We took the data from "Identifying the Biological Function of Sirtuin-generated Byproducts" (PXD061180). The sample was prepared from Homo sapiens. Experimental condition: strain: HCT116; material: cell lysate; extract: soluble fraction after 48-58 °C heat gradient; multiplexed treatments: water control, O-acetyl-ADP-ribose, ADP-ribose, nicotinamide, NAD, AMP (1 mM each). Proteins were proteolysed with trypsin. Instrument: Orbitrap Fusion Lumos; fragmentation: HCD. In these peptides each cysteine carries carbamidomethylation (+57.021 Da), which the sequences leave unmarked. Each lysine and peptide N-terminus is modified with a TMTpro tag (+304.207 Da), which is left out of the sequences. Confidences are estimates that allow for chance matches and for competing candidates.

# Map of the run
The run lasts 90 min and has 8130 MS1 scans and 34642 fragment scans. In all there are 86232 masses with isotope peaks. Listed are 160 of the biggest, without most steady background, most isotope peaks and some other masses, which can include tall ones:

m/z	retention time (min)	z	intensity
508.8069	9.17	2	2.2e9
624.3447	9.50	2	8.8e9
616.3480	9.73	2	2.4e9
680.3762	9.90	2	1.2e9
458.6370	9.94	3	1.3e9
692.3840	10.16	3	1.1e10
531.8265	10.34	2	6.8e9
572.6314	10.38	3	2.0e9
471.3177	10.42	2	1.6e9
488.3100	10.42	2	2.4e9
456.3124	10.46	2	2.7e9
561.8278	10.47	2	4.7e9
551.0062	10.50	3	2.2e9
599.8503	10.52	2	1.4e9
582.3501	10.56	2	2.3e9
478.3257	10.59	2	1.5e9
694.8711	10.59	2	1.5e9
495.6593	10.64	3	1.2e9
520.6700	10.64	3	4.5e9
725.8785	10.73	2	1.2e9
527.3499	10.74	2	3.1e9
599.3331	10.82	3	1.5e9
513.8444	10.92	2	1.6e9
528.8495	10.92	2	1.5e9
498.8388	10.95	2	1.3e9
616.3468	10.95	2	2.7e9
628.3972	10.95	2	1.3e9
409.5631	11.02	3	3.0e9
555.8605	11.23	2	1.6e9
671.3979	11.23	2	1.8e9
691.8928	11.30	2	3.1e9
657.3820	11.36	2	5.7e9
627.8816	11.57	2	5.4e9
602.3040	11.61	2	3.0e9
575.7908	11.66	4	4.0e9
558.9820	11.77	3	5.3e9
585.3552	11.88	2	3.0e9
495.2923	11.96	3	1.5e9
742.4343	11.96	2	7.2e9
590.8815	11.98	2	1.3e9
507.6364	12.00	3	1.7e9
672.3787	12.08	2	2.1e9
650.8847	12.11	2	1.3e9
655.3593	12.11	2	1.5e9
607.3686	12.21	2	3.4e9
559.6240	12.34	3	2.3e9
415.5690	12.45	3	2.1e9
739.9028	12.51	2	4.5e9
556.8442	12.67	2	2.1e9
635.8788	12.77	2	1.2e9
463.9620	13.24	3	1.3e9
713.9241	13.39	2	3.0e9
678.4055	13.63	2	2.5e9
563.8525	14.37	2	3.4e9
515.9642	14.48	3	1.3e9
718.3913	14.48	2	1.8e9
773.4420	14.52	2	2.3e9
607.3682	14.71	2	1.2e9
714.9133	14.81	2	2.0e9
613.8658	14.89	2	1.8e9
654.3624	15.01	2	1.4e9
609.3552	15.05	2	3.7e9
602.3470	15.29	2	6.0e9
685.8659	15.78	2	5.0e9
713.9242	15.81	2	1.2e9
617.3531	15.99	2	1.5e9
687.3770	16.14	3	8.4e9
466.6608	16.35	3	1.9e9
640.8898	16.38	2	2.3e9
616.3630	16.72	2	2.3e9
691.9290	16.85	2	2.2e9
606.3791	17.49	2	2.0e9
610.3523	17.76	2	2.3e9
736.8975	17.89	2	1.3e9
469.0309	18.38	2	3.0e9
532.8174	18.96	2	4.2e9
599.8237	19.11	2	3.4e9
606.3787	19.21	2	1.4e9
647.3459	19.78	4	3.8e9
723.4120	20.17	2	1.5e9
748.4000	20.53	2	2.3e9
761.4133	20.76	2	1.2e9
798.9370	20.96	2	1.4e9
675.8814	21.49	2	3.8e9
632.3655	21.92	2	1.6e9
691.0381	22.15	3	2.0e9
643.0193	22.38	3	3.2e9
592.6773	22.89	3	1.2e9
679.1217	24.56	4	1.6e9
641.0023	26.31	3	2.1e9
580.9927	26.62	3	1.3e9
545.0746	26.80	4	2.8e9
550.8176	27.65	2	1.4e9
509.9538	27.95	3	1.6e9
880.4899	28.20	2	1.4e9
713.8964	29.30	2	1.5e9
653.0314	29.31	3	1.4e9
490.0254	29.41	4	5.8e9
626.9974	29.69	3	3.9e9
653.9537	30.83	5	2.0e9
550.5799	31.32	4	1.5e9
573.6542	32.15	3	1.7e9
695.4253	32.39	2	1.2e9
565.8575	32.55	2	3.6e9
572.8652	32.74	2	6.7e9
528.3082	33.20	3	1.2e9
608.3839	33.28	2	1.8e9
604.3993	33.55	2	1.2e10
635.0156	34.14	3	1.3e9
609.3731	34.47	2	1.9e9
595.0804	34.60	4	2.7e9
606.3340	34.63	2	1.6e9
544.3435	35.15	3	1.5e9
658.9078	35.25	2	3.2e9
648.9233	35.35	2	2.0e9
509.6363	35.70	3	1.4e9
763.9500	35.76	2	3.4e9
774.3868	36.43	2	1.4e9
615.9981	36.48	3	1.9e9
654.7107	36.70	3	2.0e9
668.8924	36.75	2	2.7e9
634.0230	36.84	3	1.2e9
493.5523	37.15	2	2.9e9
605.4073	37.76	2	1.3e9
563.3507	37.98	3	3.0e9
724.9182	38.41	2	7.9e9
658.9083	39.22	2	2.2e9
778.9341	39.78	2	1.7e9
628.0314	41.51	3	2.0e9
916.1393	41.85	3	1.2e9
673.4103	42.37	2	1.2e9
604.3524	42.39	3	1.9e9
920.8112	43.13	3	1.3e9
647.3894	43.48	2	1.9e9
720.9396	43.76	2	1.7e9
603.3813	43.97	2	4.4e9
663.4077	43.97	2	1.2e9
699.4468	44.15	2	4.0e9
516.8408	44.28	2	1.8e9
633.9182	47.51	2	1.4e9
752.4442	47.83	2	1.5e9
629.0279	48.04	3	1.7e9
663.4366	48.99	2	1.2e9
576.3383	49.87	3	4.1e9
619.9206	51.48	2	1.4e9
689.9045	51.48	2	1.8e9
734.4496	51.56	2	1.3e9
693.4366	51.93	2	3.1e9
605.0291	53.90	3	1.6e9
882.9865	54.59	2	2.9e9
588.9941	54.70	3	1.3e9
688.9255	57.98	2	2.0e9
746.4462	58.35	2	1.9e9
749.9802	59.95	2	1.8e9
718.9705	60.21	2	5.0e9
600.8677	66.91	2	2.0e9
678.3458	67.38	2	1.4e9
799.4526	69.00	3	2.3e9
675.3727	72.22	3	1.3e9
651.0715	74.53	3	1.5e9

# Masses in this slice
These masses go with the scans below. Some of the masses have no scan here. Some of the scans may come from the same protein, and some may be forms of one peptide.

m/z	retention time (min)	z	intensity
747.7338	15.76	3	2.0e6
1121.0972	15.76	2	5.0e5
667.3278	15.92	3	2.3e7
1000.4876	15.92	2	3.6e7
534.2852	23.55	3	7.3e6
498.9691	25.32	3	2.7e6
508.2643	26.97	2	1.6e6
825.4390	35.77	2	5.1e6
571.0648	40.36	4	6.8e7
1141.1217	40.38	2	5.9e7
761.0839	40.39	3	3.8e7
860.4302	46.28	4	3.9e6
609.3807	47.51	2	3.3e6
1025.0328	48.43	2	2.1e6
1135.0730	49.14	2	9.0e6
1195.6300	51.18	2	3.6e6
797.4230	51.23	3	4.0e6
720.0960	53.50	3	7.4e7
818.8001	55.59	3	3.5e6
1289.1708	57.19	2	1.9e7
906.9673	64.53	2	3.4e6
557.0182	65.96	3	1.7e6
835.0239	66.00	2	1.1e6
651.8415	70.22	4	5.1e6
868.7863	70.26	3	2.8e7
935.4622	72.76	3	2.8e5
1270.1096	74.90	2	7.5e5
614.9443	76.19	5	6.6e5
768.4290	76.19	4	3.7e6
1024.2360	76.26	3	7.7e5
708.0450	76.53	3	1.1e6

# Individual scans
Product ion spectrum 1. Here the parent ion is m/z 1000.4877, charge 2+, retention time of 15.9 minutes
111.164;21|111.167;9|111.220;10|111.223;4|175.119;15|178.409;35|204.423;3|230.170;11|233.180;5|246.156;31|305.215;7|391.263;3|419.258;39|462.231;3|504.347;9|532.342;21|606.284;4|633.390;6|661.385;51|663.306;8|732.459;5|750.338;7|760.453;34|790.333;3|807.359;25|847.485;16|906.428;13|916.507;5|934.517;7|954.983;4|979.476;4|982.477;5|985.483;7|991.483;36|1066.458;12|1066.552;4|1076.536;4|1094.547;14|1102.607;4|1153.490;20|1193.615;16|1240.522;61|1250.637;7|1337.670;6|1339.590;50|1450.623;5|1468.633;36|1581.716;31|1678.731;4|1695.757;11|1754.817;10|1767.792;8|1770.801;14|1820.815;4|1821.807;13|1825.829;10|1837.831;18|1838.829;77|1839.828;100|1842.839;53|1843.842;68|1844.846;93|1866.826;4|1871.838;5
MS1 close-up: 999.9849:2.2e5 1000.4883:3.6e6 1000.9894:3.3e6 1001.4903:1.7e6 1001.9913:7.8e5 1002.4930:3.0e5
Candidate: NLEVSSCVGSGGSSEAR (confidence 99%)
Source protein: 182 kDa tankyrase-1-binding protein (TNKS1BP1, Q9C0C2)
Fragment matches: 175.119 = y1; 246.156 = y2; 462.231 = y4; 606.284 = y6; 663.306 = y7; 750.338 = y8; 807.359 = y9; 906.428 = y10; 1066.458 = y11; 1153.490 = y12; 1240.522 = y13; 1339.590 = y14; 1468.633 = y15; 1581.716 = y16; 419.258 = b1; 532.342 = b2; 661.385 = b3; 760.453 = b4; 847.485 = b5; 934.517 = b6; 1094.547 = b7; 1193.615 = b8; 1250.637 = b9; 1337.670 = b10; 1754.817 = b15; 790.333 = y9-NH3; 1450.623 = y15-H2O; 916.507 = b6-H2O; 1076.536 = b7-H2O; 391.263 = a1; 504.347 = a2; 633.390 = a3; 732.459 = a4; 1066.552 = a7; 991.483 = prec-H2O++; 305.215 = cleaved tag

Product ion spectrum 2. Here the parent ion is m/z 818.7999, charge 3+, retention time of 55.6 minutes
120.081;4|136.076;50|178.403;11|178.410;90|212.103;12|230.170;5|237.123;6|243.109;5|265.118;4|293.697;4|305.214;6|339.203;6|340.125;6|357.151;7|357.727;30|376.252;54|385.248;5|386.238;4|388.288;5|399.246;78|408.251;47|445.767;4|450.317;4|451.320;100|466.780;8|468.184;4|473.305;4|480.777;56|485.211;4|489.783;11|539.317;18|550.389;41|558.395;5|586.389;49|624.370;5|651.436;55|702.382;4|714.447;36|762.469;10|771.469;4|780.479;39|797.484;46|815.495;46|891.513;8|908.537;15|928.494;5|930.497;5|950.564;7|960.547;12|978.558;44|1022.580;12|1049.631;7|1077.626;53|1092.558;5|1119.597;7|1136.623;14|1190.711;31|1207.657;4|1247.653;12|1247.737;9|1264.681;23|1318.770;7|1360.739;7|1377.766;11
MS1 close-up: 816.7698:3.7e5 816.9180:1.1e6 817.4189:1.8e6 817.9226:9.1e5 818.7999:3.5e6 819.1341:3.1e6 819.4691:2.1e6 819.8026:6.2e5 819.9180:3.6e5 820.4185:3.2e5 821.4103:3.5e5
Candidate: APIQTYVLGANNQETVK (confidence 99%)
Source protein: CWF19-like protein 1 (CWF19L1, Q69YN2)
Fragment matches: 451.320 = y1; 550.389 = y2; 651.436 = y3; 780.479 = y4; 908.537 = y5; 1022.580 = y6; 1136.623 = y7; 1207.657 = y8; 1264.681 = y9; 1377.766 = y10; 376.252 = b1; 473.305 = b2; 586.389 = b3; 714.447 = b4; 815.495 = b5; 978.558 = b6; 1077.626 = b7; 1190.711 = b8; 1247.737 = b9; 1318.770 = b10; 762.469 = y4-H2O; 891.513 = y5-NH3; 445.767 = y5-H2O++; 1119.597 = y7-NH3; 1247.653 = y9-NH3; 1360.739 = y10-NH3; 797.484 = b5-H2O; 960.547 = b6-H2O; 558.395 = a3; 950.564 = a6; 1049.631 = a7; 237.123 = internal-TY-CO; 243.109 = internal-NQ; 265.118 = internal-TY; 339.203 = internal-PIQ; 357.151 = internal-NNQ; 702.382 = internal-PIQTYV; 136.076 = Imm-Y; 305.214 = cleaved tag

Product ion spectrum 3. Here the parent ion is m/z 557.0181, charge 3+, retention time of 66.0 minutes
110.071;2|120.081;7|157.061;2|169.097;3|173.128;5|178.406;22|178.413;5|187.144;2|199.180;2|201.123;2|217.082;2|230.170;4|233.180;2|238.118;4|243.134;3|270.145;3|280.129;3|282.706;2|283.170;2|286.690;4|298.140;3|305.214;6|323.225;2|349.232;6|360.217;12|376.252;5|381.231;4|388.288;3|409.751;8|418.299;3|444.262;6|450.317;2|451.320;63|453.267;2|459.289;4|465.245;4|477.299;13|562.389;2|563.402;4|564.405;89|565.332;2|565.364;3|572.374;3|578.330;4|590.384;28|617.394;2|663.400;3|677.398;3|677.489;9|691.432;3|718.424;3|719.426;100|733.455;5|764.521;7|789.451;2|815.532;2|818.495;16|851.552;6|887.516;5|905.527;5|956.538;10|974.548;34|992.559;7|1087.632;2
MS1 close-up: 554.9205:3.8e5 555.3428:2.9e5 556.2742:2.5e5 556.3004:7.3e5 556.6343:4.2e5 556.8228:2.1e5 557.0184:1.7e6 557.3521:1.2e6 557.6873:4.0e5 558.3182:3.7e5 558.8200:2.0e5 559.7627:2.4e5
Candidate: ATLEVSSIIK (confidence 99%)
Source protein: ADP-ribosylation factor GTPase-activating protein 3 (ARFGAP3, Q9NP61)
Fragment matches: 451.320 = y1; 564.405 = y2; 282.706 = y2++; 677.489 = y3; 764.521 = y4; 851.552 = y5; 376.252 = b1; 477.299 = b2; 590.384 = b3; 719.426 = b4; 818.495 = b5; 905.527 = b6; 992.559 = b7; 459.289 = b2-H2O; 572.374 = b3-H2O; 887.516 = b6-H2O; 974.548 = b7-H2O; 1087.632 = b8-H2O; 562.389 = a3; 691.432 = a4; 173.128 = internal-SI-CO; 201.123 = internal-SI; 243.134 = internal-LE; 305.214 = cleaved tag

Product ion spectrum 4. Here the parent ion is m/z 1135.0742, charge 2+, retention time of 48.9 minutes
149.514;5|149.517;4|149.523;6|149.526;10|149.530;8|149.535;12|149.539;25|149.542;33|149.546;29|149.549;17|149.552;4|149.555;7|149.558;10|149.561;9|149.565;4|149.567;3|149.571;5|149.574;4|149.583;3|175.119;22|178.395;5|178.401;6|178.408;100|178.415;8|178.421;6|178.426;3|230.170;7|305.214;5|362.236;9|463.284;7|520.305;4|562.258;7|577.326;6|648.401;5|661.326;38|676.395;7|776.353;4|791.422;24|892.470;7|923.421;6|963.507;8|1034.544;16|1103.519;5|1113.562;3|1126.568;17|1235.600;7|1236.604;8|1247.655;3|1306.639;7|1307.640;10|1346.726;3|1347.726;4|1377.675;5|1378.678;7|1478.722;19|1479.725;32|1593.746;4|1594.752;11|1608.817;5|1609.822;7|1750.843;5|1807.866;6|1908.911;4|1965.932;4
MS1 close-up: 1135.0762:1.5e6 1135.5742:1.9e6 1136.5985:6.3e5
Candidate: GTGGVDTAAVGGVFDVSNADR (confidence 99%)
Source protein: Creatine kinase B-type (CKB, P12277)
Fragment matches: 175.119 = y1; 562.258 = y5; 661.326 = y6; 776.353 = y7; 923.421 = y8; 1235.600 = y12; 1306.639 = y13; 1377.675 = y14; 1478.722 = y15; 1593.746 = y16; 362.236 = b1; 463.284 = b2; 520.305 = b3; 577.326 = b4; 676.395 = b5; 791.422 = b6; 892.470 = b7; 963.507 = b8; 1034.544 = b9; 1247.655 = b12; 1346.726 = b13; 1608.817 = b15; 648.401 = a5; 1126.568 = prec-NH3++; 305.214 = cleaved tag; 1236.604 = y12 13C; 1307.640 = y13 13C; 1347.726 = b13 13C; 1378.678 = y14 13C; 1479.725 = y15 13C; 1609.822 = b15 13C

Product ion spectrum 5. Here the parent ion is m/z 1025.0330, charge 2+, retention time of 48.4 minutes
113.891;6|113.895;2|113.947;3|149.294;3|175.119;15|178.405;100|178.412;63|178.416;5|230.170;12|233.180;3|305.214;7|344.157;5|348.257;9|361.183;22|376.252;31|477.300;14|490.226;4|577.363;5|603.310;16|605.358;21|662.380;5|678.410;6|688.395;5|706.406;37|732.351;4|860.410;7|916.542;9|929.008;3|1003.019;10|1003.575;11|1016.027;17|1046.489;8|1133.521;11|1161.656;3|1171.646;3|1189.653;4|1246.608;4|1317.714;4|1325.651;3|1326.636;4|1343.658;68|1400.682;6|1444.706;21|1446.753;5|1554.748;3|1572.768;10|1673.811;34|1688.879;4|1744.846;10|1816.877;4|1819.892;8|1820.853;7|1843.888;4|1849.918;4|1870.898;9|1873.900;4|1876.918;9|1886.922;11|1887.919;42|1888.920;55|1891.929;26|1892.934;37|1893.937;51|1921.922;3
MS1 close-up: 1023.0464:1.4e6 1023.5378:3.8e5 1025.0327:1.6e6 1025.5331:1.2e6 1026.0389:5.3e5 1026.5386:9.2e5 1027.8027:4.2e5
Candidate: ATQTPLSWQELEGER (confidence 99%)
Source protein: Protein FAM117A (FAM117A, Q9C073)
Fragment matches: 175.119 = y1; 361.183 = y3; 490.226 = y4; 603.310 = y5; 732.351 = y6; 860.410 = y7; 1046.489 = y8; 1133.521 = y9; 1246.608 = y10; 1343.658 = y11; 1444.706 = y12; 1572.768 = y13; 1673.811 = y14; 376.252 = b1; 477.300 = b2; 605.358 = b3; 706.406 = b4; 916.542 = b6; 1003.575 = b7; 1189.653 = b8; 1317.714 = b9; 1446.753 = b10; 1688.879 = b12; 344.157 = y3-NH3; 1325.651 = y11-H2O; 1326.636 = y11-NH3; 1554.748 = y13-H2O; 688.395 = b4-H2O; 1171.646 = b8-H2O; 348.257 = a1; 577.363 = a3; 678.410 = a4; 1161.656 = a8; 1016.027 = prec-H2O++; 305.214 = cleaved tag

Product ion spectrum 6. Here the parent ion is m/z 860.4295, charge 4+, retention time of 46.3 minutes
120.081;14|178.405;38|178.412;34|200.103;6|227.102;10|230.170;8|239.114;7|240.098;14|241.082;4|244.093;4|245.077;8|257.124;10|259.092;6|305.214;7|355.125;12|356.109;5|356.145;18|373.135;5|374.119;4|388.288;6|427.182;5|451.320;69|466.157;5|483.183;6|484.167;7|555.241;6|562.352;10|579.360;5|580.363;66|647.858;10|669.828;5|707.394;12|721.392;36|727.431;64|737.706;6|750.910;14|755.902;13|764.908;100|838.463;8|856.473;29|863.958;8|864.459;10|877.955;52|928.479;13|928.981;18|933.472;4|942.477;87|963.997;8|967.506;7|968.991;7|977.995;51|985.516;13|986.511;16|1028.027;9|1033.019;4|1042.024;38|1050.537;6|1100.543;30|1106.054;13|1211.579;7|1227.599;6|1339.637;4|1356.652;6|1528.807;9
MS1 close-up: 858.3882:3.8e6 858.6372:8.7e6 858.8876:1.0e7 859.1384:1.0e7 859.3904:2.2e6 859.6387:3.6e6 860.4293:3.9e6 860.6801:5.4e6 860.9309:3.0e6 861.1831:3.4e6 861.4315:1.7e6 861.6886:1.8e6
Candidate: SFGTRPLSSGFSPEEAQQQDEEFEK (confidence 99%)
Source protein: 182 kDa tankyrase-1-binding protein (TNKS1BP1, Q9C0C2)
Fragment matches: 451.320 = y1; 580.363 = y2; 727.431 = y3; 856.473 = y4; 985.516 = y5; 1100.543 = y6; 1356.652 = y8; 647.858 = b10++; 721.392 = b11++; 1528.807 = b12; 764.908 = b12++; 877.955 = b14++; 942.477 = b15++; 977.995 = b16++; 1042.024 = b17++; 1106.054 = b18++; 1227.599 = b20++; 562.352 = y2-H2O; 838.463 = y4-H2O; 967.506 = y5-H2O; 1211.579 = y7-NH3; 1339.637 = y8-NH3; 669.828 = y8-H2O++; 755.902 = b12-H2O++; 933.472 = b15-H2O++; 968.991 = b16-H2O++; 1033.019 = b17-H2O++; 200.103 = internal-AQ; 227.102 = internal-PE; 241.082 = internal-EE-H2O; 244.093 = internal-QD; 245.077 = internal-DE; 257.124 = internal-QQ; 259.092 = internal-EE; 355.125 = internal-QDE-H2O; 356.109 = internal-DEE-H2O; 356.145 = internal-PEE; 373.135 = internal-QDE; 374.119 = internal-DEE; 427.182 = internal-PEEA; 555.241 = internal-PEEAQ; 120.081 = Imm-F; 305.214 = cleaved tag; 986.511 = y5 13C

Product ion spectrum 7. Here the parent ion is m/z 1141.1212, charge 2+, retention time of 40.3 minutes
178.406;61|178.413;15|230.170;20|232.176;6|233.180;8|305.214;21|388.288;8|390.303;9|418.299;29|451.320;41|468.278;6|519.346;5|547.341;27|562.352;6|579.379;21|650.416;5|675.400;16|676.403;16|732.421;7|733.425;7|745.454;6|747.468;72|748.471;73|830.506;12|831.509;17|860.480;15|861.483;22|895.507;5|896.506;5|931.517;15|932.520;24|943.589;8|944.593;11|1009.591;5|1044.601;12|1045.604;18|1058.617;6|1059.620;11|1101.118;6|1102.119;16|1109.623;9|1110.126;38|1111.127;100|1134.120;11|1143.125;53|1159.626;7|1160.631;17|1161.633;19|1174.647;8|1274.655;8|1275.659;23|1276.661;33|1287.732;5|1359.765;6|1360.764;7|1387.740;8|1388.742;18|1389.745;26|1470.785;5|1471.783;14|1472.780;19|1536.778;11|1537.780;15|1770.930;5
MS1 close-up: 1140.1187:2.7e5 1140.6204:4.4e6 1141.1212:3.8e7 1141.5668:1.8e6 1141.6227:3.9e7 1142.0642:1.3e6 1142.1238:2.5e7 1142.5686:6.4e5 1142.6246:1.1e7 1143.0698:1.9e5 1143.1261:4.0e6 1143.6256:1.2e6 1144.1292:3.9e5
Candidate: LEQGQAIDDLM[+15.9949]PAQK (confidence 99%)
Source protein: Creatine kinase B-type (CKB, P12277)
Fragment matches: 451.320 = y1; 579.379 = y2; 650.416 = y3; 747.468 = y4; 418.299 = b1; 547.341 = b2; 675.400 = b3; 732.421 = b4; 860.480 = b5; 931.517 = b6; 1044.601 = b7; 1159.626 = b8; 1274.655 = b9; 1387.740 = b10; 562.352 = y2-NH3; 830.506 = y5-CH4SO; 943.589 = y6-CH4SO; 1058.617 = y7-CH4SO; 1470.785 = b11-CH4SO; 390.303 = a1; 519.346 = a2; 305.214 = cleaved tag

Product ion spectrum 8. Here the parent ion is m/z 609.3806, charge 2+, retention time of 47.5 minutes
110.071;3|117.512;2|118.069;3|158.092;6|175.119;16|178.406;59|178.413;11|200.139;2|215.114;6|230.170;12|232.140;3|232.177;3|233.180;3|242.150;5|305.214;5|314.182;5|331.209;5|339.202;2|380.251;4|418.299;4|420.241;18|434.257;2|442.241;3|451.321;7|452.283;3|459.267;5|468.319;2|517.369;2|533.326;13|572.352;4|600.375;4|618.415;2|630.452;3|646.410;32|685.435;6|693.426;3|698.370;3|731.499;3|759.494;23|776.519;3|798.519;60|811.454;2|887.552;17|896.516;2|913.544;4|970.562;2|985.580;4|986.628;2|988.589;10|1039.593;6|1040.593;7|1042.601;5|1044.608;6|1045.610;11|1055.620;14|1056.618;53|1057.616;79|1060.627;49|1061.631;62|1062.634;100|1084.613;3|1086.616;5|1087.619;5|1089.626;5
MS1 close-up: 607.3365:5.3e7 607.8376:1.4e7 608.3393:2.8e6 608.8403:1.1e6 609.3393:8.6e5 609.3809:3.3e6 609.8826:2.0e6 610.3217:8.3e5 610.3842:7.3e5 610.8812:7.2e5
Candidate: DLLLQVGR (confidence 99%)
Source protein: Wee1-like protein kinase (WEE1, P30291)
Fragment matches: 175.119 = y1; 232.140 = y2; 331.209 = y3; 459.267 = y4; 572.352 = y5; 685.435 = y6; 798.519 = y7; 420.241 = b1; 533.326 = b2; 646.410 = b3; 759.494 = b4; 887.552 = b5; 986.628 = b6; 158.092 = y1-NH3; 215.114 = y2-NH3; 314.182 = y3-NH3; 442.241 = y4-NH3; 618.415 = a3; 731.499 = a4; 600.375 = prec-H2O++; 468.319 = internal-LLLQ; 305.214 = cleaved tag

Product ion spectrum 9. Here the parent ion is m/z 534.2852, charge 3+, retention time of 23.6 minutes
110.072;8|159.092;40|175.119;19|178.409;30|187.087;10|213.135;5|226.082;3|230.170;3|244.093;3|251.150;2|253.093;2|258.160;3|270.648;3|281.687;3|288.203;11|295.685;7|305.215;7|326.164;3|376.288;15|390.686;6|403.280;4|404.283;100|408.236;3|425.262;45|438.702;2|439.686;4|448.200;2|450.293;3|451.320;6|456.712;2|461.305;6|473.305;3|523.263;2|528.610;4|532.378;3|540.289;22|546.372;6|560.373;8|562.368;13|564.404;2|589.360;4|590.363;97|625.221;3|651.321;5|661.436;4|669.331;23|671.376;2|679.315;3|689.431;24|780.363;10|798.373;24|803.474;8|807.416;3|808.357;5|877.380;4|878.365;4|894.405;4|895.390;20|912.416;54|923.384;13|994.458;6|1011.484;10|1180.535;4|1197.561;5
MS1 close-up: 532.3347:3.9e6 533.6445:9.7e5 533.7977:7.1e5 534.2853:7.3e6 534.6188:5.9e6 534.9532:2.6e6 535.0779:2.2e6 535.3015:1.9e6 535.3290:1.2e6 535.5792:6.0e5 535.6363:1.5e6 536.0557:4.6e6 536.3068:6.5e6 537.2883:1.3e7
Candidate: VWVNEEDHLR (confidence 99%)
Source protein: Creatine kinase B-type (CKB, P12277) (or a close relative)
Fragment matches: 175.119 = y1; 288.203 = y2; 425.262 = y3; 213.135 = y3++; 540.289 = y4; 270.648 = y4++; 669.331 = y5; 798.373 = y6; 912.416 = y7; 456.712 = y7++; 1011.484 = y8; 1197.561 = y9; 404.283 = b1; 590.363 = b2; 689.431 = b3; 803.474 = b4; 408.236 = y3-NH3; 523.263 = y4-NH3; 651.321 = y5-H2O; 326.164 = y5-H2O++; 780.363 = y6-H2O; 390.686 = y6-H2O++; 894.405 = y7-H2O; 895.390 = y7-NH3; 448.200 = y7-NH3++; 994.458 = y8-NH3; 1180.535 = y9-NH3; 376.288 = a1; 562.368 = a2; 661.436 = a3; 528.610 = prec-NH3+++; 226.082 = internal-NE-H2O; 244.093 = internal-NE; 251.150 = internal-HL; 253.093 = internal-DH; 110.072 = Imm-H; 159.092 = Imm-W; 305.215 = cleaved tag

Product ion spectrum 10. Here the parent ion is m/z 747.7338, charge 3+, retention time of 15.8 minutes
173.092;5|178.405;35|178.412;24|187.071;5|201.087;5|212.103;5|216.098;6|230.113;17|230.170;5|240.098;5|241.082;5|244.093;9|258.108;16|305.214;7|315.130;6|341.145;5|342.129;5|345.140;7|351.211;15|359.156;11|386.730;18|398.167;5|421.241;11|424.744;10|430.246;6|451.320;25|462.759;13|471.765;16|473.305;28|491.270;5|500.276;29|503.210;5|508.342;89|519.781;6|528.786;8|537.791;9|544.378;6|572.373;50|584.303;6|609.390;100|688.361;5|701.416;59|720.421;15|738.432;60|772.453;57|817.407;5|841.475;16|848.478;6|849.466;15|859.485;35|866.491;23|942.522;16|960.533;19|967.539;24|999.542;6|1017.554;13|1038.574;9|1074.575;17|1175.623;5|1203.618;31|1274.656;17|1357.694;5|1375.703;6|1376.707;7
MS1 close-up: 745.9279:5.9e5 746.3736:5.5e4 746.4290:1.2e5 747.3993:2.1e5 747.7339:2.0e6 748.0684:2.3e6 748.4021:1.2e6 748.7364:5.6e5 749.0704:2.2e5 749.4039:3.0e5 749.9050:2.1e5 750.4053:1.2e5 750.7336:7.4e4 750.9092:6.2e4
Candidate: PAVEASTGGEATQETGK (confidence 99%)
Source protein: 182 kDa tankyrase-1-binding protein (TNKS1BP1, Q9C0C2)
Fragment matches: 451.320 = y1; 508.342 = y2; 609.390 = y3; 738.432 = y4; 866.491 = y5; 967.539 = y6; 1038.574 = y7; 473.305 = b2; 572.373 = b3; 701.416 = b4; 772.453 = b5; 859.485 = b6; 960.533 = b7; 1017.554 = b8; 1074.575 = b9; 1203.618 = b10; 1274.656 = b11; 1375.703 = b12; 720.421 = y4-H2O; 848.478 = y5-H2O; 849.466 = y5-NH3; 424.744 = y5-H2O++; 841.475 = b6-H2O; 942.522 = b7-H2O; 999.542 = b8-H2O; 1357.694 = b12-H2O; 544.378 = a3; 1175.623 = a10; 173.092 = internal-AT; 187.071 = internal-GE; 201.087 = internal-EA; 212.103 = internal-TQ-H2O; 216.098 = internal-TGG; 230.113 = internal-TQ; 240.098 = internal-QE-H2O; 244.093 = internal-GGE; 258.108 = internal-QE; 315.130 = internal-GGEA; 341.145 = internal-TQE-H2O; 345.140 = internal-TGGE; 359.156 = internal-TQE; 305.214 = cleaved tag; 1376.707 = b12 13C

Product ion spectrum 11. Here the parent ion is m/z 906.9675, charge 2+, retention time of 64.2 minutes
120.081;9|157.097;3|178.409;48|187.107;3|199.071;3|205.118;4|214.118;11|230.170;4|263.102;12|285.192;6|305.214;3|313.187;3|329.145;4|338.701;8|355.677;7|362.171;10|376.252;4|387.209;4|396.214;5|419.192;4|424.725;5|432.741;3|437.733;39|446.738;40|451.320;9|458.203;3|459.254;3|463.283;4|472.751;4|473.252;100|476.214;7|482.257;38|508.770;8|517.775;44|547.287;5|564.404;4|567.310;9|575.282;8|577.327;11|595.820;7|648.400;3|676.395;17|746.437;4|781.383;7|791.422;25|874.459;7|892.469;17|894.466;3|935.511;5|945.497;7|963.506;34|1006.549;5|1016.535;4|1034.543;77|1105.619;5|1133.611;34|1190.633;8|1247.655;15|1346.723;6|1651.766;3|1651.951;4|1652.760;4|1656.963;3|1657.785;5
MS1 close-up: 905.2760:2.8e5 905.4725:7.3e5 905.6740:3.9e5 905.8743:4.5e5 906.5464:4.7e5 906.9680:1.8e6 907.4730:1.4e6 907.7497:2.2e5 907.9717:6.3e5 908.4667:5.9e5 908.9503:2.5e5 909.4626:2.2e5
Against scan 4, the neutral mass is about 456.21 Da lighter. Recurring here: scan 4's b4, b5, b6, b7, b8, b9, b12 and b13. Shifted by that mass: that scan's y6 to 205.118 (y2 here).
Candidate: GTGGVDTAAVGGVFDVS (confidence 99%)
Source protein: Creatine kinase B-type (CKB, P12277)
Fragment matches: 205.118 = y2; 463.283 = b2; 577.327 = b4; 676.395 = b5; 791.422 = b6; 892.469 = b7; 963.506 = b8; 1034.543 = b9; 1133.611 = b10; 1190.633 = b11; 1247.655 = b12; 1346.723 = b13; 187.107 = y2-H2O; 874.459 = b7-H2O; 945.497 = b8-H2O; 1016.535 = b9-H2O; 648.400 = a5; 935.511 = a8; 1006.549 = a9; 1105.619 = a10; 214.118 = internal-GGV; 313.187 = internal-VGGV; 329.145 = internal-GGVD; 362.171 = internal-VFD; 419.192 = internal-GVFD; 120.081 = Imm-F; 305.214 = cleaved tag

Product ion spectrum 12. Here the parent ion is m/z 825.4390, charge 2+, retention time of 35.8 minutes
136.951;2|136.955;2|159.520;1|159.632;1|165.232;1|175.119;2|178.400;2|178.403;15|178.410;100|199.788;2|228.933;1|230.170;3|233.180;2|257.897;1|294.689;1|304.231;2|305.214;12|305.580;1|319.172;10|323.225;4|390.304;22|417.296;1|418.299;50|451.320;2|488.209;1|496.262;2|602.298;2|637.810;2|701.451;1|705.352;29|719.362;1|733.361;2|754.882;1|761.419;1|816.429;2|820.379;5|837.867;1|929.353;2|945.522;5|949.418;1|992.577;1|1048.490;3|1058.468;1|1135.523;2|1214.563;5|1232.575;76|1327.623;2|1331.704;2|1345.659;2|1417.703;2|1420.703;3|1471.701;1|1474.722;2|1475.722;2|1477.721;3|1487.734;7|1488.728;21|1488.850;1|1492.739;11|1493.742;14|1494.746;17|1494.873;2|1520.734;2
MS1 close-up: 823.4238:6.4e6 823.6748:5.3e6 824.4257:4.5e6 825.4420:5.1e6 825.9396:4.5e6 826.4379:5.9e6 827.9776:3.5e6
Candidate: IPSVEDSLGEGSR (confidence 99%)
Source protein: 182 kDa tankyrase-1-binding protein (TNKS1BP1, Q9C0C2)
Fragment matches: 175.119 = y1; 319.172 = y3; 705.352 = y7; 820.379 = y8; 949.418 = y9; 1048.490 = y10; 1135.523 = y11; 1232.575 = y12; 418.299 = b1; 701.451 = b4; 945.522 = b6; 1331.704 = b10; 488.209 = y5-NH3; 1214.563 = y12-H2O; 390.304 = a1; 816.429 = prec-H2O++; 305.214 = cleaved tag

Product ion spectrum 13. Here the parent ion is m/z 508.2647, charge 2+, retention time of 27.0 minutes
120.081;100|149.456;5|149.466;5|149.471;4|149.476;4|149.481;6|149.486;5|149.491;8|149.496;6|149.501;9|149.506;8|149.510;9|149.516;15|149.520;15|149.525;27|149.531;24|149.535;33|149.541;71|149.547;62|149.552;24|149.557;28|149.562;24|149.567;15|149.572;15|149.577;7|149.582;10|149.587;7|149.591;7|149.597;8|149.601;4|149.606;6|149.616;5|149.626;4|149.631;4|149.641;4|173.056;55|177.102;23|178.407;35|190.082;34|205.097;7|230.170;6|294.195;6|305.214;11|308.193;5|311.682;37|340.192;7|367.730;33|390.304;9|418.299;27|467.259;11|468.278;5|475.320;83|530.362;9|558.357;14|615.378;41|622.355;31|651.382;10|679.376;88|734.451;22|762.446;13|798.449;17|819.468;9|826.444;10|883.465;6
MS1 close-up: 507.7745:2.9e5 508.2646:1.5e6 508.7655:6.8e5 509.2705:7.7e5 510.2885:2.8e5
Candidate: LGM[+15.9949]GFGN (confidence 99%)
Source protein: ADP-ribosylation factor GTPase-activating protein 3 (ARFGAP3, Q9NP61)
Fragment matches: 190.082 = y2; 418.299 = b1; 475.320 = b2; 622.355 = b3; 679.376 = b4; 826.444 = b5; 883.465 = b6; 173.056 = y2-NH3; 558.357 = b3-CH4SO; 615.378 = b4-CH4SO; 762.446 = b5-CH4SO; 819.468 = b6-CH4SO; 390.304 = a1; 651.382 = a4; 798.449 = a5; 120.081 = Imm-F; 305.214 = cleaved tag

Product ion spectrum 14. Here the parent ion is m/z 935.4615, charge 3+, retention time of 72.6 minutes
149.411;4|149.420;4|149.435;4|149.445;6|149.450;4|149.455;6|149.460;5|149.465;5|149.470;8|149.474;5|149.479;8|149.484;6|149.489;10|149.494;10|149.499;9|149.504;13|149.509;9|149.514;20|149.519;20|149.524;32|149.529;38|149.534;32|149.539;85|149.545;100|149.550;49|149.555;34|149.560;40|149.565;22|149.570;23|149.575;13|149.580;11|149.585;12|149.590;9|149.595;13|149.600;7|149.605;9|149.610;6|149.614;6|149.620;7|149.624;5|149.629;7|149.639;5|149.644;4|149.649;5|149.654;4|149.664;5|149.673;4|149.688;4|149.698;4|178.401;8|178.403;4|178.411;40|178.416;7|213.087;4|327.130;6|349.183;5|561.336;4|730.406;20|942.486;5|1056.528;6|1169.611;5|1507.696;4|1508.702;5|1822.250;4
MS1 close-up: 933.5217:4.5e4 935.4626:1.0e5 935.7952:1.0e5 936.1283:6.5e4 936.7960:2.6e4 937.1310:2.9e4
Candidate: T[-18.0106]DLNPDNLQGGDDLDPNYVLSSR (confidence 20%); TD[-18.0106]LNPDNLQGGDDLDPNYVLSSR (confidence 20%)
Source protein: Creatine kinase B-type (CKB, P12277), if the peptide is right
Fragment matches for the leading candidate: 349.183 = y3; 561.336 = y5; 1507.696 = y14; 730.406 = b4; 942.486 = b6; 1056.528 = b7; 1169.611 = b8; 1508.702 = y14 13C

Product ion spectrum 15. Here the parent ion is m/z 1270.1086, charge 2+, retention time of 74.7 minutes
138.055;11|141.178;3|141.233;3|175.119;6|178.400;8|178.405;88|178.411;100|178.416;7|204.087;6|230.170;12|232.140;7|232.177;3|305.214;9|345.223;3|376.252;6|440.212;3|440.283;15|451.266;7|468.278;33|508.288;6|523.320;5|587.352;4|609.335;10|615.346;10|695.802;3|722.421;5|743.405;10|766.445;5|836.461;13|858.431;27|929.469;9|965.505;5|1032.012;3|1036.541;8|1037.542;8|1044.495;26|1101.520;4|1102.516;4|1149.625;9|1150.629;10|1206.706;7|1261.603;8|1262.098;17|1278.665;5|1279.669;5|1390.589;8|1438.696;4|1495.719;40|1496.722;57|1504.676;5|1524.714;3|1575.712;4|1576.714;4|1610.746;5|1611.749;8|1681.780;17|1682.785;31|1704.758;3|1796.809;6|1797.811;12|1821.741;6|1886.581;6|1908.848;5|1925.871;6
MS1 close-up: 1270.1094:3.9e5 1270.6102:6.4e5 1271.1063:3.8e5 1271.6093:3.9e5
Candidate: YFQDADGCELAENITYLGR (confidence 99%)
Source protein: CWF19-like protein 1 (CWF19L1, Q69YN2)
Fragment matches: 175.119 = y1; 232.140 = y2; 345.223 = y3; 508.288 = y4; 609.335 = y5; 722.421 = y6; 836.461 = y7; 965.505 = y8; 1036.541 = y9; 1149.625 = y10; 1278.665 = y11; 1438.696 = y12; 1495.719 = y13; 1610.746 = y14; 1681.780 = y15; 1796.809 = y16; 468.278 = b1; 615.346 = b2; 743.405 = b3; 858.431 = b4; 929.469 = b5; 1044.495 = b6; 1101.520 = b7; 1390.589 = b9; 440.283 = a1; 587.352 = a2; 1261.603 = prec-NH3++; 305.214 = cleaved tag; 1037.542 = y9 13C; 1102.516 = b7 13C; 1150.629 = y10 13C; 1262.098 = prec-NH3++ 13C; 1279.669 = y11 13C; 1496.722 = y13 13C; 1611.749 = y14 13C; 1682.785 = y15 13C; 1797.811 = y16 13C

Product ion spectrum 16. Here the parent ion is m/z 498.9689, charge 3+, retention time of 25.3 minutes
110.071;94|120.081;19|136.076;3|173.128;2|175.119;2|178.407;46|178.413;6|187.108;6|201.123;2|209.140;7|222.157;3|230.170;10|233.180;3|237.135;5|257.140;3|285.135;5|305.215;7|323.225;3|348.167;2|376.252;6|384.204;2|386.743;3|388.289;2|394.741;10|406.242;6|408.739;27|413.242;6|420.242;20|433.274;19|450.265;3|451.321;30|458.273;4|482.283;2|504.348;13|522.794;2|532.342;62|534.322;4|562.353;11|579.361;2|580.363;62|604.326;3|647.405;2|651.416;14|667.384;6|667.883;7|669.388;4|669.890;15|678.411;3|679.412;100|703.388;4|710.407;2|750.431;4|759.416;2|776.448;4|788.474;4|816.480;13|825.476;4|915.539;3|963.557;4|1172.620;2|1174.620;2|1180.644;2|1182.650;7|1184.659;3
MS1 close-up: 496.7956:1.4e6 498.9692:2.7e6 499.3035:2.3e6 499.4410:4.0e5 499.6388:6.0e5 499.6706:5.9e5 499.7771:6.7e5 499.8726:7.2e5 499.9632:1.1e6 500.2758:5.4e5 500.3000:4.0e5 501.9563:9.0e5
Candidate: AGVFHVEK (confidence 99%)
Source protein: CD44 antigen (CD44, P16070)
Fragment matches: 451.321 = y1; 580.363 = y2; 963.557 = y5; 482.283 = y5++; 376.252 = b1; 433.274 = b2; 532.342 = b3; 679.412 = b4; 408.739 = b5++; 915.539 = b6; 458.273 = b6++; 522.794 = b7++; 562.353 = y2-H2O; 504.348 = a3; 651.416 = a4; 209.140 = internal-HV-CO; 237.135 = internal-HV; 257.140 = internal-FH-CO; 285.135 = internal-FH; 384.204 = internal-VFH; 110.071 = Imm-H; 120.081 = Imm-F; 305.215 = cleaved tag

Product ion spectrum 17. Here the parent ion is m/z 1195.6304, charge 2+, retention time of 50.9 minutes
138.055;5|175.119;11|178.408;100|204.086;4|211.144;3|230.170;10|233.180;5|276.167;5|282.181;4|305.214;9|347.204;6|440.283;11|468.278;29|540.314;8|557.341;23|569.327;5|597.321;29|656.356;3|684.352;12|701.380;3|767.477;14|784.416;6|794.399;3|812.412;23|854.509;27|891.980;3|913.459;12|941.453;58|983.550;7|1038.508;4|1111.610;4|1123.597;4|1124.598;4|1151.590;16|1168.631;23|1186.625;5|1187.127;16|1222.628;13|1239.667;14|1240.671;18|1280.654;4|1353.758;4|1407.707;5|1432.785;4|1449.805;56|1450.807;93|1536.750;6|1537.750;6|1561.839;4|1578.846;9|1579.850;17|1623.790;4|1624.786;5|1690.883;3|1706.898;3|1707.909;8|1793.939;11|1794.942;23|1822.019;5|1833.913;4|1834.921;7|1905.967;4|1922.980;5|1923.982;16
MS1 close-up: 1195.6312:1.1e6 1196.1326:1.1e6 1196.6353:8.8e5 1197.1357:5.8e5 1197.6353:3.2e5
Candidate: YESQEPLAGQESPLPLATR (confidence 99%)
Source protein: 182 kDa tankyrase-1-binding protein (TNKS1BP1, Q9C0C2)
Fragment matches: 175.119 = y1; 276.167 = y2; 347.204 = y3; 557.341 = y5; 767.477 = y7; 854.509 = y8; 983.550 = y9; 1111.610 = y10; 1168.631 = y11; 1239.667 = y12; 1449.805 = y14; 1578.846 = y15; 1706.898 = y16; 1793.939 = y17; 1922.980 = y18; 468.278 = b1; 597.321 = b2; 684.352 = b3; 812.412 = b4; 941.453 = b5; 1038.508 = b6; 1151.590 = b7; 1222.628 = b8; 1407.707 = b10; 1536.750 = b11; 1623.790 = b12; 1833.913 = b14; 540.314 = y5-NH3; 1432.785 = y14-NH3; 1905.967 = y18-NH3; 794.399 = b4-H2O; 440.283 = a1; 569.327 = a2; 656.356 = a3; 784.416 = a4; 913.459 = a5; 1123.597 = a7; 1186.625 = prec-H2O++; 1187.127 = prec-NH3++; 211.144 = internal-PL; 282.181 = internal-PLA; 305.214 = cleaved tag; 1124.598 = a7 13C; 1240.671 = y12 13C; 1450.807 = y14 13C; 1537.750 = b11 13C; 1624.786 = b12 13C; 1834.921 = b14 13C

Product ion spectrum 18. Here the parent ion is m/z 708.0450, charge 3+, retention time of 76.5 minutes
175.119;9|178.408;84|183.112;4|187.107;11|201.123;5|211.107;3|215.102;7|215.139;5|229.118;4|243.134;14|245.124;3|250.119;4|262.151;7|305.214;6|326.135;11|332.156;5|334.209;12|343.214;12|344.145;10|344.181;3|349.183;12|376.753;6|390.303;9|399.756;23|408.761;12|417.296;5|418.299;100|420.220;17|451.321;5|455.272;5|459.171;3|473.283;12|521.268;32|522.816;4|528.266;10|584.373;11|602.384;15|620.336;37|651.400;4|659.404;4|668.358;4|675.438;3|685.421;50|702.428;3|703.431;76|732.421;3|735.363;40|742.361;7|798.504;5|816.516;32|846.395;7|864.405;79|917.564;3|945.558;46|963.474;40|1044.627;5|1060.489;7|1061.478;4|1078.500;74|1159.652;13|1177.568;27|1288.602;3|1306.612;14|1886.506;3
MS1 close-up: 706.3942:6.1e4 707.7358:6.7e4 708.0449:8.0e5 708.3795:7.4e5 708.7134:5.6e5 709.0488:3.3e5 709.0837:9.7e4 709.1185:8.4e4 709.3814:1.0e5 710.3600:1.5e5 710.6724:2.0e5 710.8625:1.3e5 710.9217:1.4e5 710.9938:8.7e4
Candidate: IPSTLEVDVEDVTASSR (confidence 99%)
Source protein: Protein THEMIS2 (THEMIS2, Q5TEJ8)
Fragment matches: 175.119 = y1; 262.151 = y2; 349.183 = y3; 420.220 = y4; 521.268 = y5; 620.336 = y6; 735.363 = y7; 864.405 = y8; 963.474 = y9; 1078.500 = y10; 1177.568 = y11; 1306.612 = y12; 418.299 = b1; 602.384 = b3; 703.431 = b4; 816.516 = b5; 945.558 = b6; 1044.627 = b7; 1159.652 = b8; 245.124 = y2-NH3; 332.156 = y3-NH3; 846.395 = y8-H2O; 1060.489 = y10-H2O; 1061.478 = y10-NH3; 1288.602 = y12-H2O; 584.373 = b3-H2O; 685.421 = b4-H2O; 798.504 = b5-H2O; 390.303 = a1; 675.438 = a4; 917.564 = a6; 183.112 = internal-VT-H2O; 187.107 = internal-VD-CO; 201.123 = internal-VT; 211.107 = internal-EV-H2O; 215.102 = internal-VD; 215.139 = internal-TL; 229.118 = internal-EV; 243.134 = internal-LE; 326.135 = internal-EVD-H2O; 344.145 = internal-EVD; 344.181 = internal-TLE; 459.171 = internal-DVED; 528.266 = internal-PSTLE; 305.214 = cleaved tag

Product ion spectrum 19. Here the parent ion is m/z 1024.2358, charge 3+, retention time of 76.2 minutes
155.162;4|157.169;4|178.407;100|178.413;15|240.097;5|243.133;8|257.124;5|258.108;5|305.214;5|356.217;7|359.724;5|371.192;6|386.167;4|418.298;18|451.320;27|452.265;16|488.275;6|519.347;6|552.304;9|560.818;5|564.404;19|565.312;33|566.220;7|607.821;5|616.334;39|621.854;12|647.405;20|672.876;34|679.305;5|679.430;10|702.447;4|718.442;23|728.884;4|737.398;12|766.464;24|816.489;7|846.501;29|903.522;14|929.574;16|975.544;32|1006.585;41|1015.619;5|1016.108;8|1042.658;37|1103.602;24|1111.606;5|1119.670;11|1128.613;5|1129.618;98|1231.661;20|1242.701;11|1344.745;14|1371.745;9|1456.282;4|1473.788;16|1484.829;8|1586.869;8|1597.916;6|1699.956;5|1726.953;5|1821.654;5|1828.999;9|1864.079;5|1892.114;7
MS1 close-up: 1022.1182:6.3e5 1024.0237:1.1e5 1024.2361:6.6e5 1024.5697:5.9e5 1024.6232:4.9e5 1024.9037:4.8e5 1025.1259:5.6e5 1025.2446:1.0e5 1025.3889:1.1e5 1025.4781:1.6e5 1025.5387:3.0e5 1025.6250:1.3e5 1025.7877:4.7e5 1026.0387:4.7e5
Candidate: ITQAQEQQIELLEIPEHSDIK (confidence 99%)
Source protein: CWF19-like protein 1 (CWF19L1, Q69YN2)
Fragment matches: 451.320 = y1; 564.404 = y2; 679.430 = y3; 766.464 = y4; 903.522 = y5; 452.265 = y5++; 1129.618 = y7; 565.312 = y7++; 1242.701 = y8; 621.854 = y8++; 1371.745 = y9; 1484.829 = y10; 1597.916 = y11; 1726.953 = y12; 418.298 = b1; 519.347 = b2; 647.405 = b3; 718.442 = b4; 846.501 = b5; 975.544 = b6; 1103.602 = b7; 1231.661 = b8; 1344.745 = b9; 1473.788 = b10; 1586.869 = b11; 1699.956 = b12; 1828.999 = b13; 1111.606 = y7-H2O; 240.097 = internal-QE-H2O; 243.133 = internal-IE; 257.124 = internal-QQ; 258.108 = internal-QE; 356.217 = internal-IEL; 371.192 = internal-QIE; 386.167 = internal-QEQ; 566.220 = internal-PEHSD; 679.305 = internal-PEHSDI; 305.214 = cleaved tag

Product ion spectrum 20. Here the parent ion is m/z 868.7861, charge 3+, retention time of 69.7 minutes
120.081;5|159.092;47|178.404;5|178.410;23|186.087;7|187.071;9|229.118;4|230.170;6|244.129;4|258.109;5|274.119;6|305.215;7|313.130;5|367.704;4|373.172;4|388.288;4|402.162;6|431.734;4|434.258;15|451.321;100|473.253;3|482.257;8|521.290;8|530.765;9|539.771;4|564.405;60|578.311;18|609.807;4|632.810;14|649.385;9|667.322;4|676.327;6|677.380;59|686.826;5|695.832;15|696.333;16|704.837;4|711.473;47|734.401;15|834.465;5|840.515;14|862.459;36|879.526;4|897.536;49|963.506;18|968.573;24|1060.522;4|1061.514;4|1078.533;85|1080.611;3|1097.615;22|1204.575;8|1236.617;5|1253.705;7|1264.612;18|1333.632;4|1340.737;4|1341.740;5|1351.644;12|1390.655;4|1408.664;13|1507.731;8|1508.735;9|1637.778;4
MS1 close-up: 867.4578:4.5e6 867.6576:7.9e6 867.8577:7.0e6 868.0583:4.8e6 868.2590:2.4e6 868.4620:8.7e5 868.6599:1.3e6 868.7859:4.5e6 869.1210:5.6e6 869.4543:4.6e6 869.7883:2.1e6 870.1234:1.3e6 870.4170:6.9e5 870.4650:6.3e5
Candidate: ESGVGQTDWSGVEAGEFLK (confidence 99%)
Source protein: 182 kDa tankyrase-1-binding protein (TNKS1BP1, Q9C0C2)
Fragment matches: 451.321 = y1; 564.405 = y2; 711.473 = y3; 840.515 = y4; 897.536 = y5; 968.573 = y6; 1097.615 = y7; 1253.705 = y9; 1340.737 = y10; 434.258 = b1; 521.290 = b2; 578.311 = b3; 677.380 = b4; 734.401 = b5; 862.459 = b6; 963.506 = b7; 1078.533 = b8; 1264.612 = b9; 1351.644 = b10; 1408.664 = b11; 1507.731 = b12; 879.526 = y5-H2O; 1060.522 = b8-H2O; 1061.514 = b8-NH3; 1333.632 = b10-H2O; 1390.655 = b11-H2O; 649.385 = a4; 834.465 = a6; 1236.617 = a9; 186.087 = internal-GQ; 187.071 = internal-GE; 229.118 = internal-VE; 244.129 = internal-SGV; 258.109 = internal-EAG; 274.119 = internal-WS; 373.172 = internal-SGVE; 402.162 = internal-GQTD; 120.081 = Imm-F; 159.092 = Imm-W; 305.215 = cleaved tag; 1341.740 = y10 13C; 1508.735 = b12 13C

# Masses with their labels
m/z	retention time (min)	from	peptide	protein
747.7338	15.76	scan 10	PAVEASTGGEATQETGK	TNKS1BP1
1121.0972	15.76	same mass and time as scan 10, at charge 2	PAVEASTGGEATQETGK	TNKS1BP1
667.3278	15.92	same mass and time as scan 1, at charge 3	NLEVSSCVGSGGSSEAR	TNKS1BP1
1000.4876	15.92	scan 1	NLEVSSCVGSGGSSEAR	TNKS1BP1
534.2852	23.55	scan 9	VWVNEEDHLR	CKB (or a close relative)
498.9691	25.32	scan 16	AGVFHVEK	CD44
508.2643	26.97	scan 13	LGM[+15.9949]GFGN	ARFGAP3
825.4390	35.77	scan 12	IPSVEDSLGEGSR	TNKS1BP1
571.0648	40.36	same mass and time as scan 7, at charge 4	LEQGQAIDDLM[+15.9949]PAQK	CKB
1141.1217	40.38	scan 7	LEQGQAIDDLM[+15.9949]PAQK	CKB
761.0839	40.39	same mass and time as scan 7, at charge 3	LEQGQAIDDLM[+15.9949]PAQK	CKB
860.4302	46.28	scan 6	SFGTRPLSSGFSPEEAQQQDEEFEK	TNKS1BP1
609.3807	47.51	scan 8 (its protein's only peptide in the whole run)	DLLLQVGR	WEE1 (rests on one peptide)
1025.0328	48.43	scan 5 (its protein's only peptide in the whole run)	ATQTPLSWQELEGER	FAM117A (rests on one peptide)
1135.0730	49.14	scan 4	GTGGVDTAAVGGVFDVSNADR	CKB
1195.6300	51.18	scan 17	YESQEPLAGQESPLPLATR	TNKS1BP1
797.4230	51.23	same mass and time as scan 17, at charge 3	YESQEPLAGQESPLPLATR	TNKS1BP1
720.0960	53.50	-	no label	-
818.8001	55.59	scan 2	APIQTYVLGANNQETVK	CWF19L1
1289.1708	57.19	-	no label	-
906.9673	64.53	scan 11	GTGGVDTAAVGGVFDVS	CKB
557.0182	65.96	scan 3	ATLEVSSIIK	ARFGAP3
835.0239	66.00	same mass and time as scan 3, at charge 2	ATLEVSSIIK	ARFGAP3
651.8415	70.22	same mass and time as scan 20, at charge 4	ESGVGQTDWSGVEAGEFLK	TNKS1BP1
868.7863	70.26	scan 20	ESGVGQTDWSGVEAGEFLK	TNKS1BP1
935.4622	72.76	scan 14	T[-18.0106]DLNPDNLQGGDDLDPNYVLSSR (only a guess)	CKB, if the peptide is right
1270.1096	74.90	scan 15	YFQDADGCELAENITYLGR	CWF19L1
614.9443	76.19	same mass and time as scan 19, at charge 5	ITQAQEQQIELLEIPEHSDIK	CWF19L1
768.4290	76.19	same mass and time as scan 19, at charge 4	ITQAQEQQIELLEIPEHSDIK	CWF19L1
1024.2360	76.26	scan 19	ITQAQEQQIELLEIPEHSDIK	CWF19L1
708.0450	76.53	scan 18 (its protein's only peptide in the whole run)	IPSTLEVDVEDVTASSR	THEMIS2 (rests on one peptide)

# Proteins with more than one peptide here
- Scans 1, 6, 10, 12, 17 and 20: 6 peptides of 182 kDa tankyrase-1-binding protein (TNKS1BP1, Q9C0C2). These scans cover residues 103-119, 590-608, 976-1000, 1002-1014, 1169-1185 and 1252-1270 of its 1729 residues.
- Scans 2, 15 and 19: 3 peptides of CWF19-like protein 1 (CWF19L1, Q69YN2). These scans cover residues 63-98 and 437-457 of its 538 residues.
- Scans 3 and 13: 2 peptides of ADP-ribosylation factor GTPase-activating protein 3 (ARFGAP3, Q9NP61). These scans cover residues 206-215 and 305-311 of its 516 residues.
- Scans 4, 7, 9 and 11: 4 peptides of Creatine kinase B-type (CKB, P12277). These scans cover residues 227-236, 321-341 and 367-381 of its 381 residues. 1 of the peptides could also come from a close relative. Scan 14 may belong here too.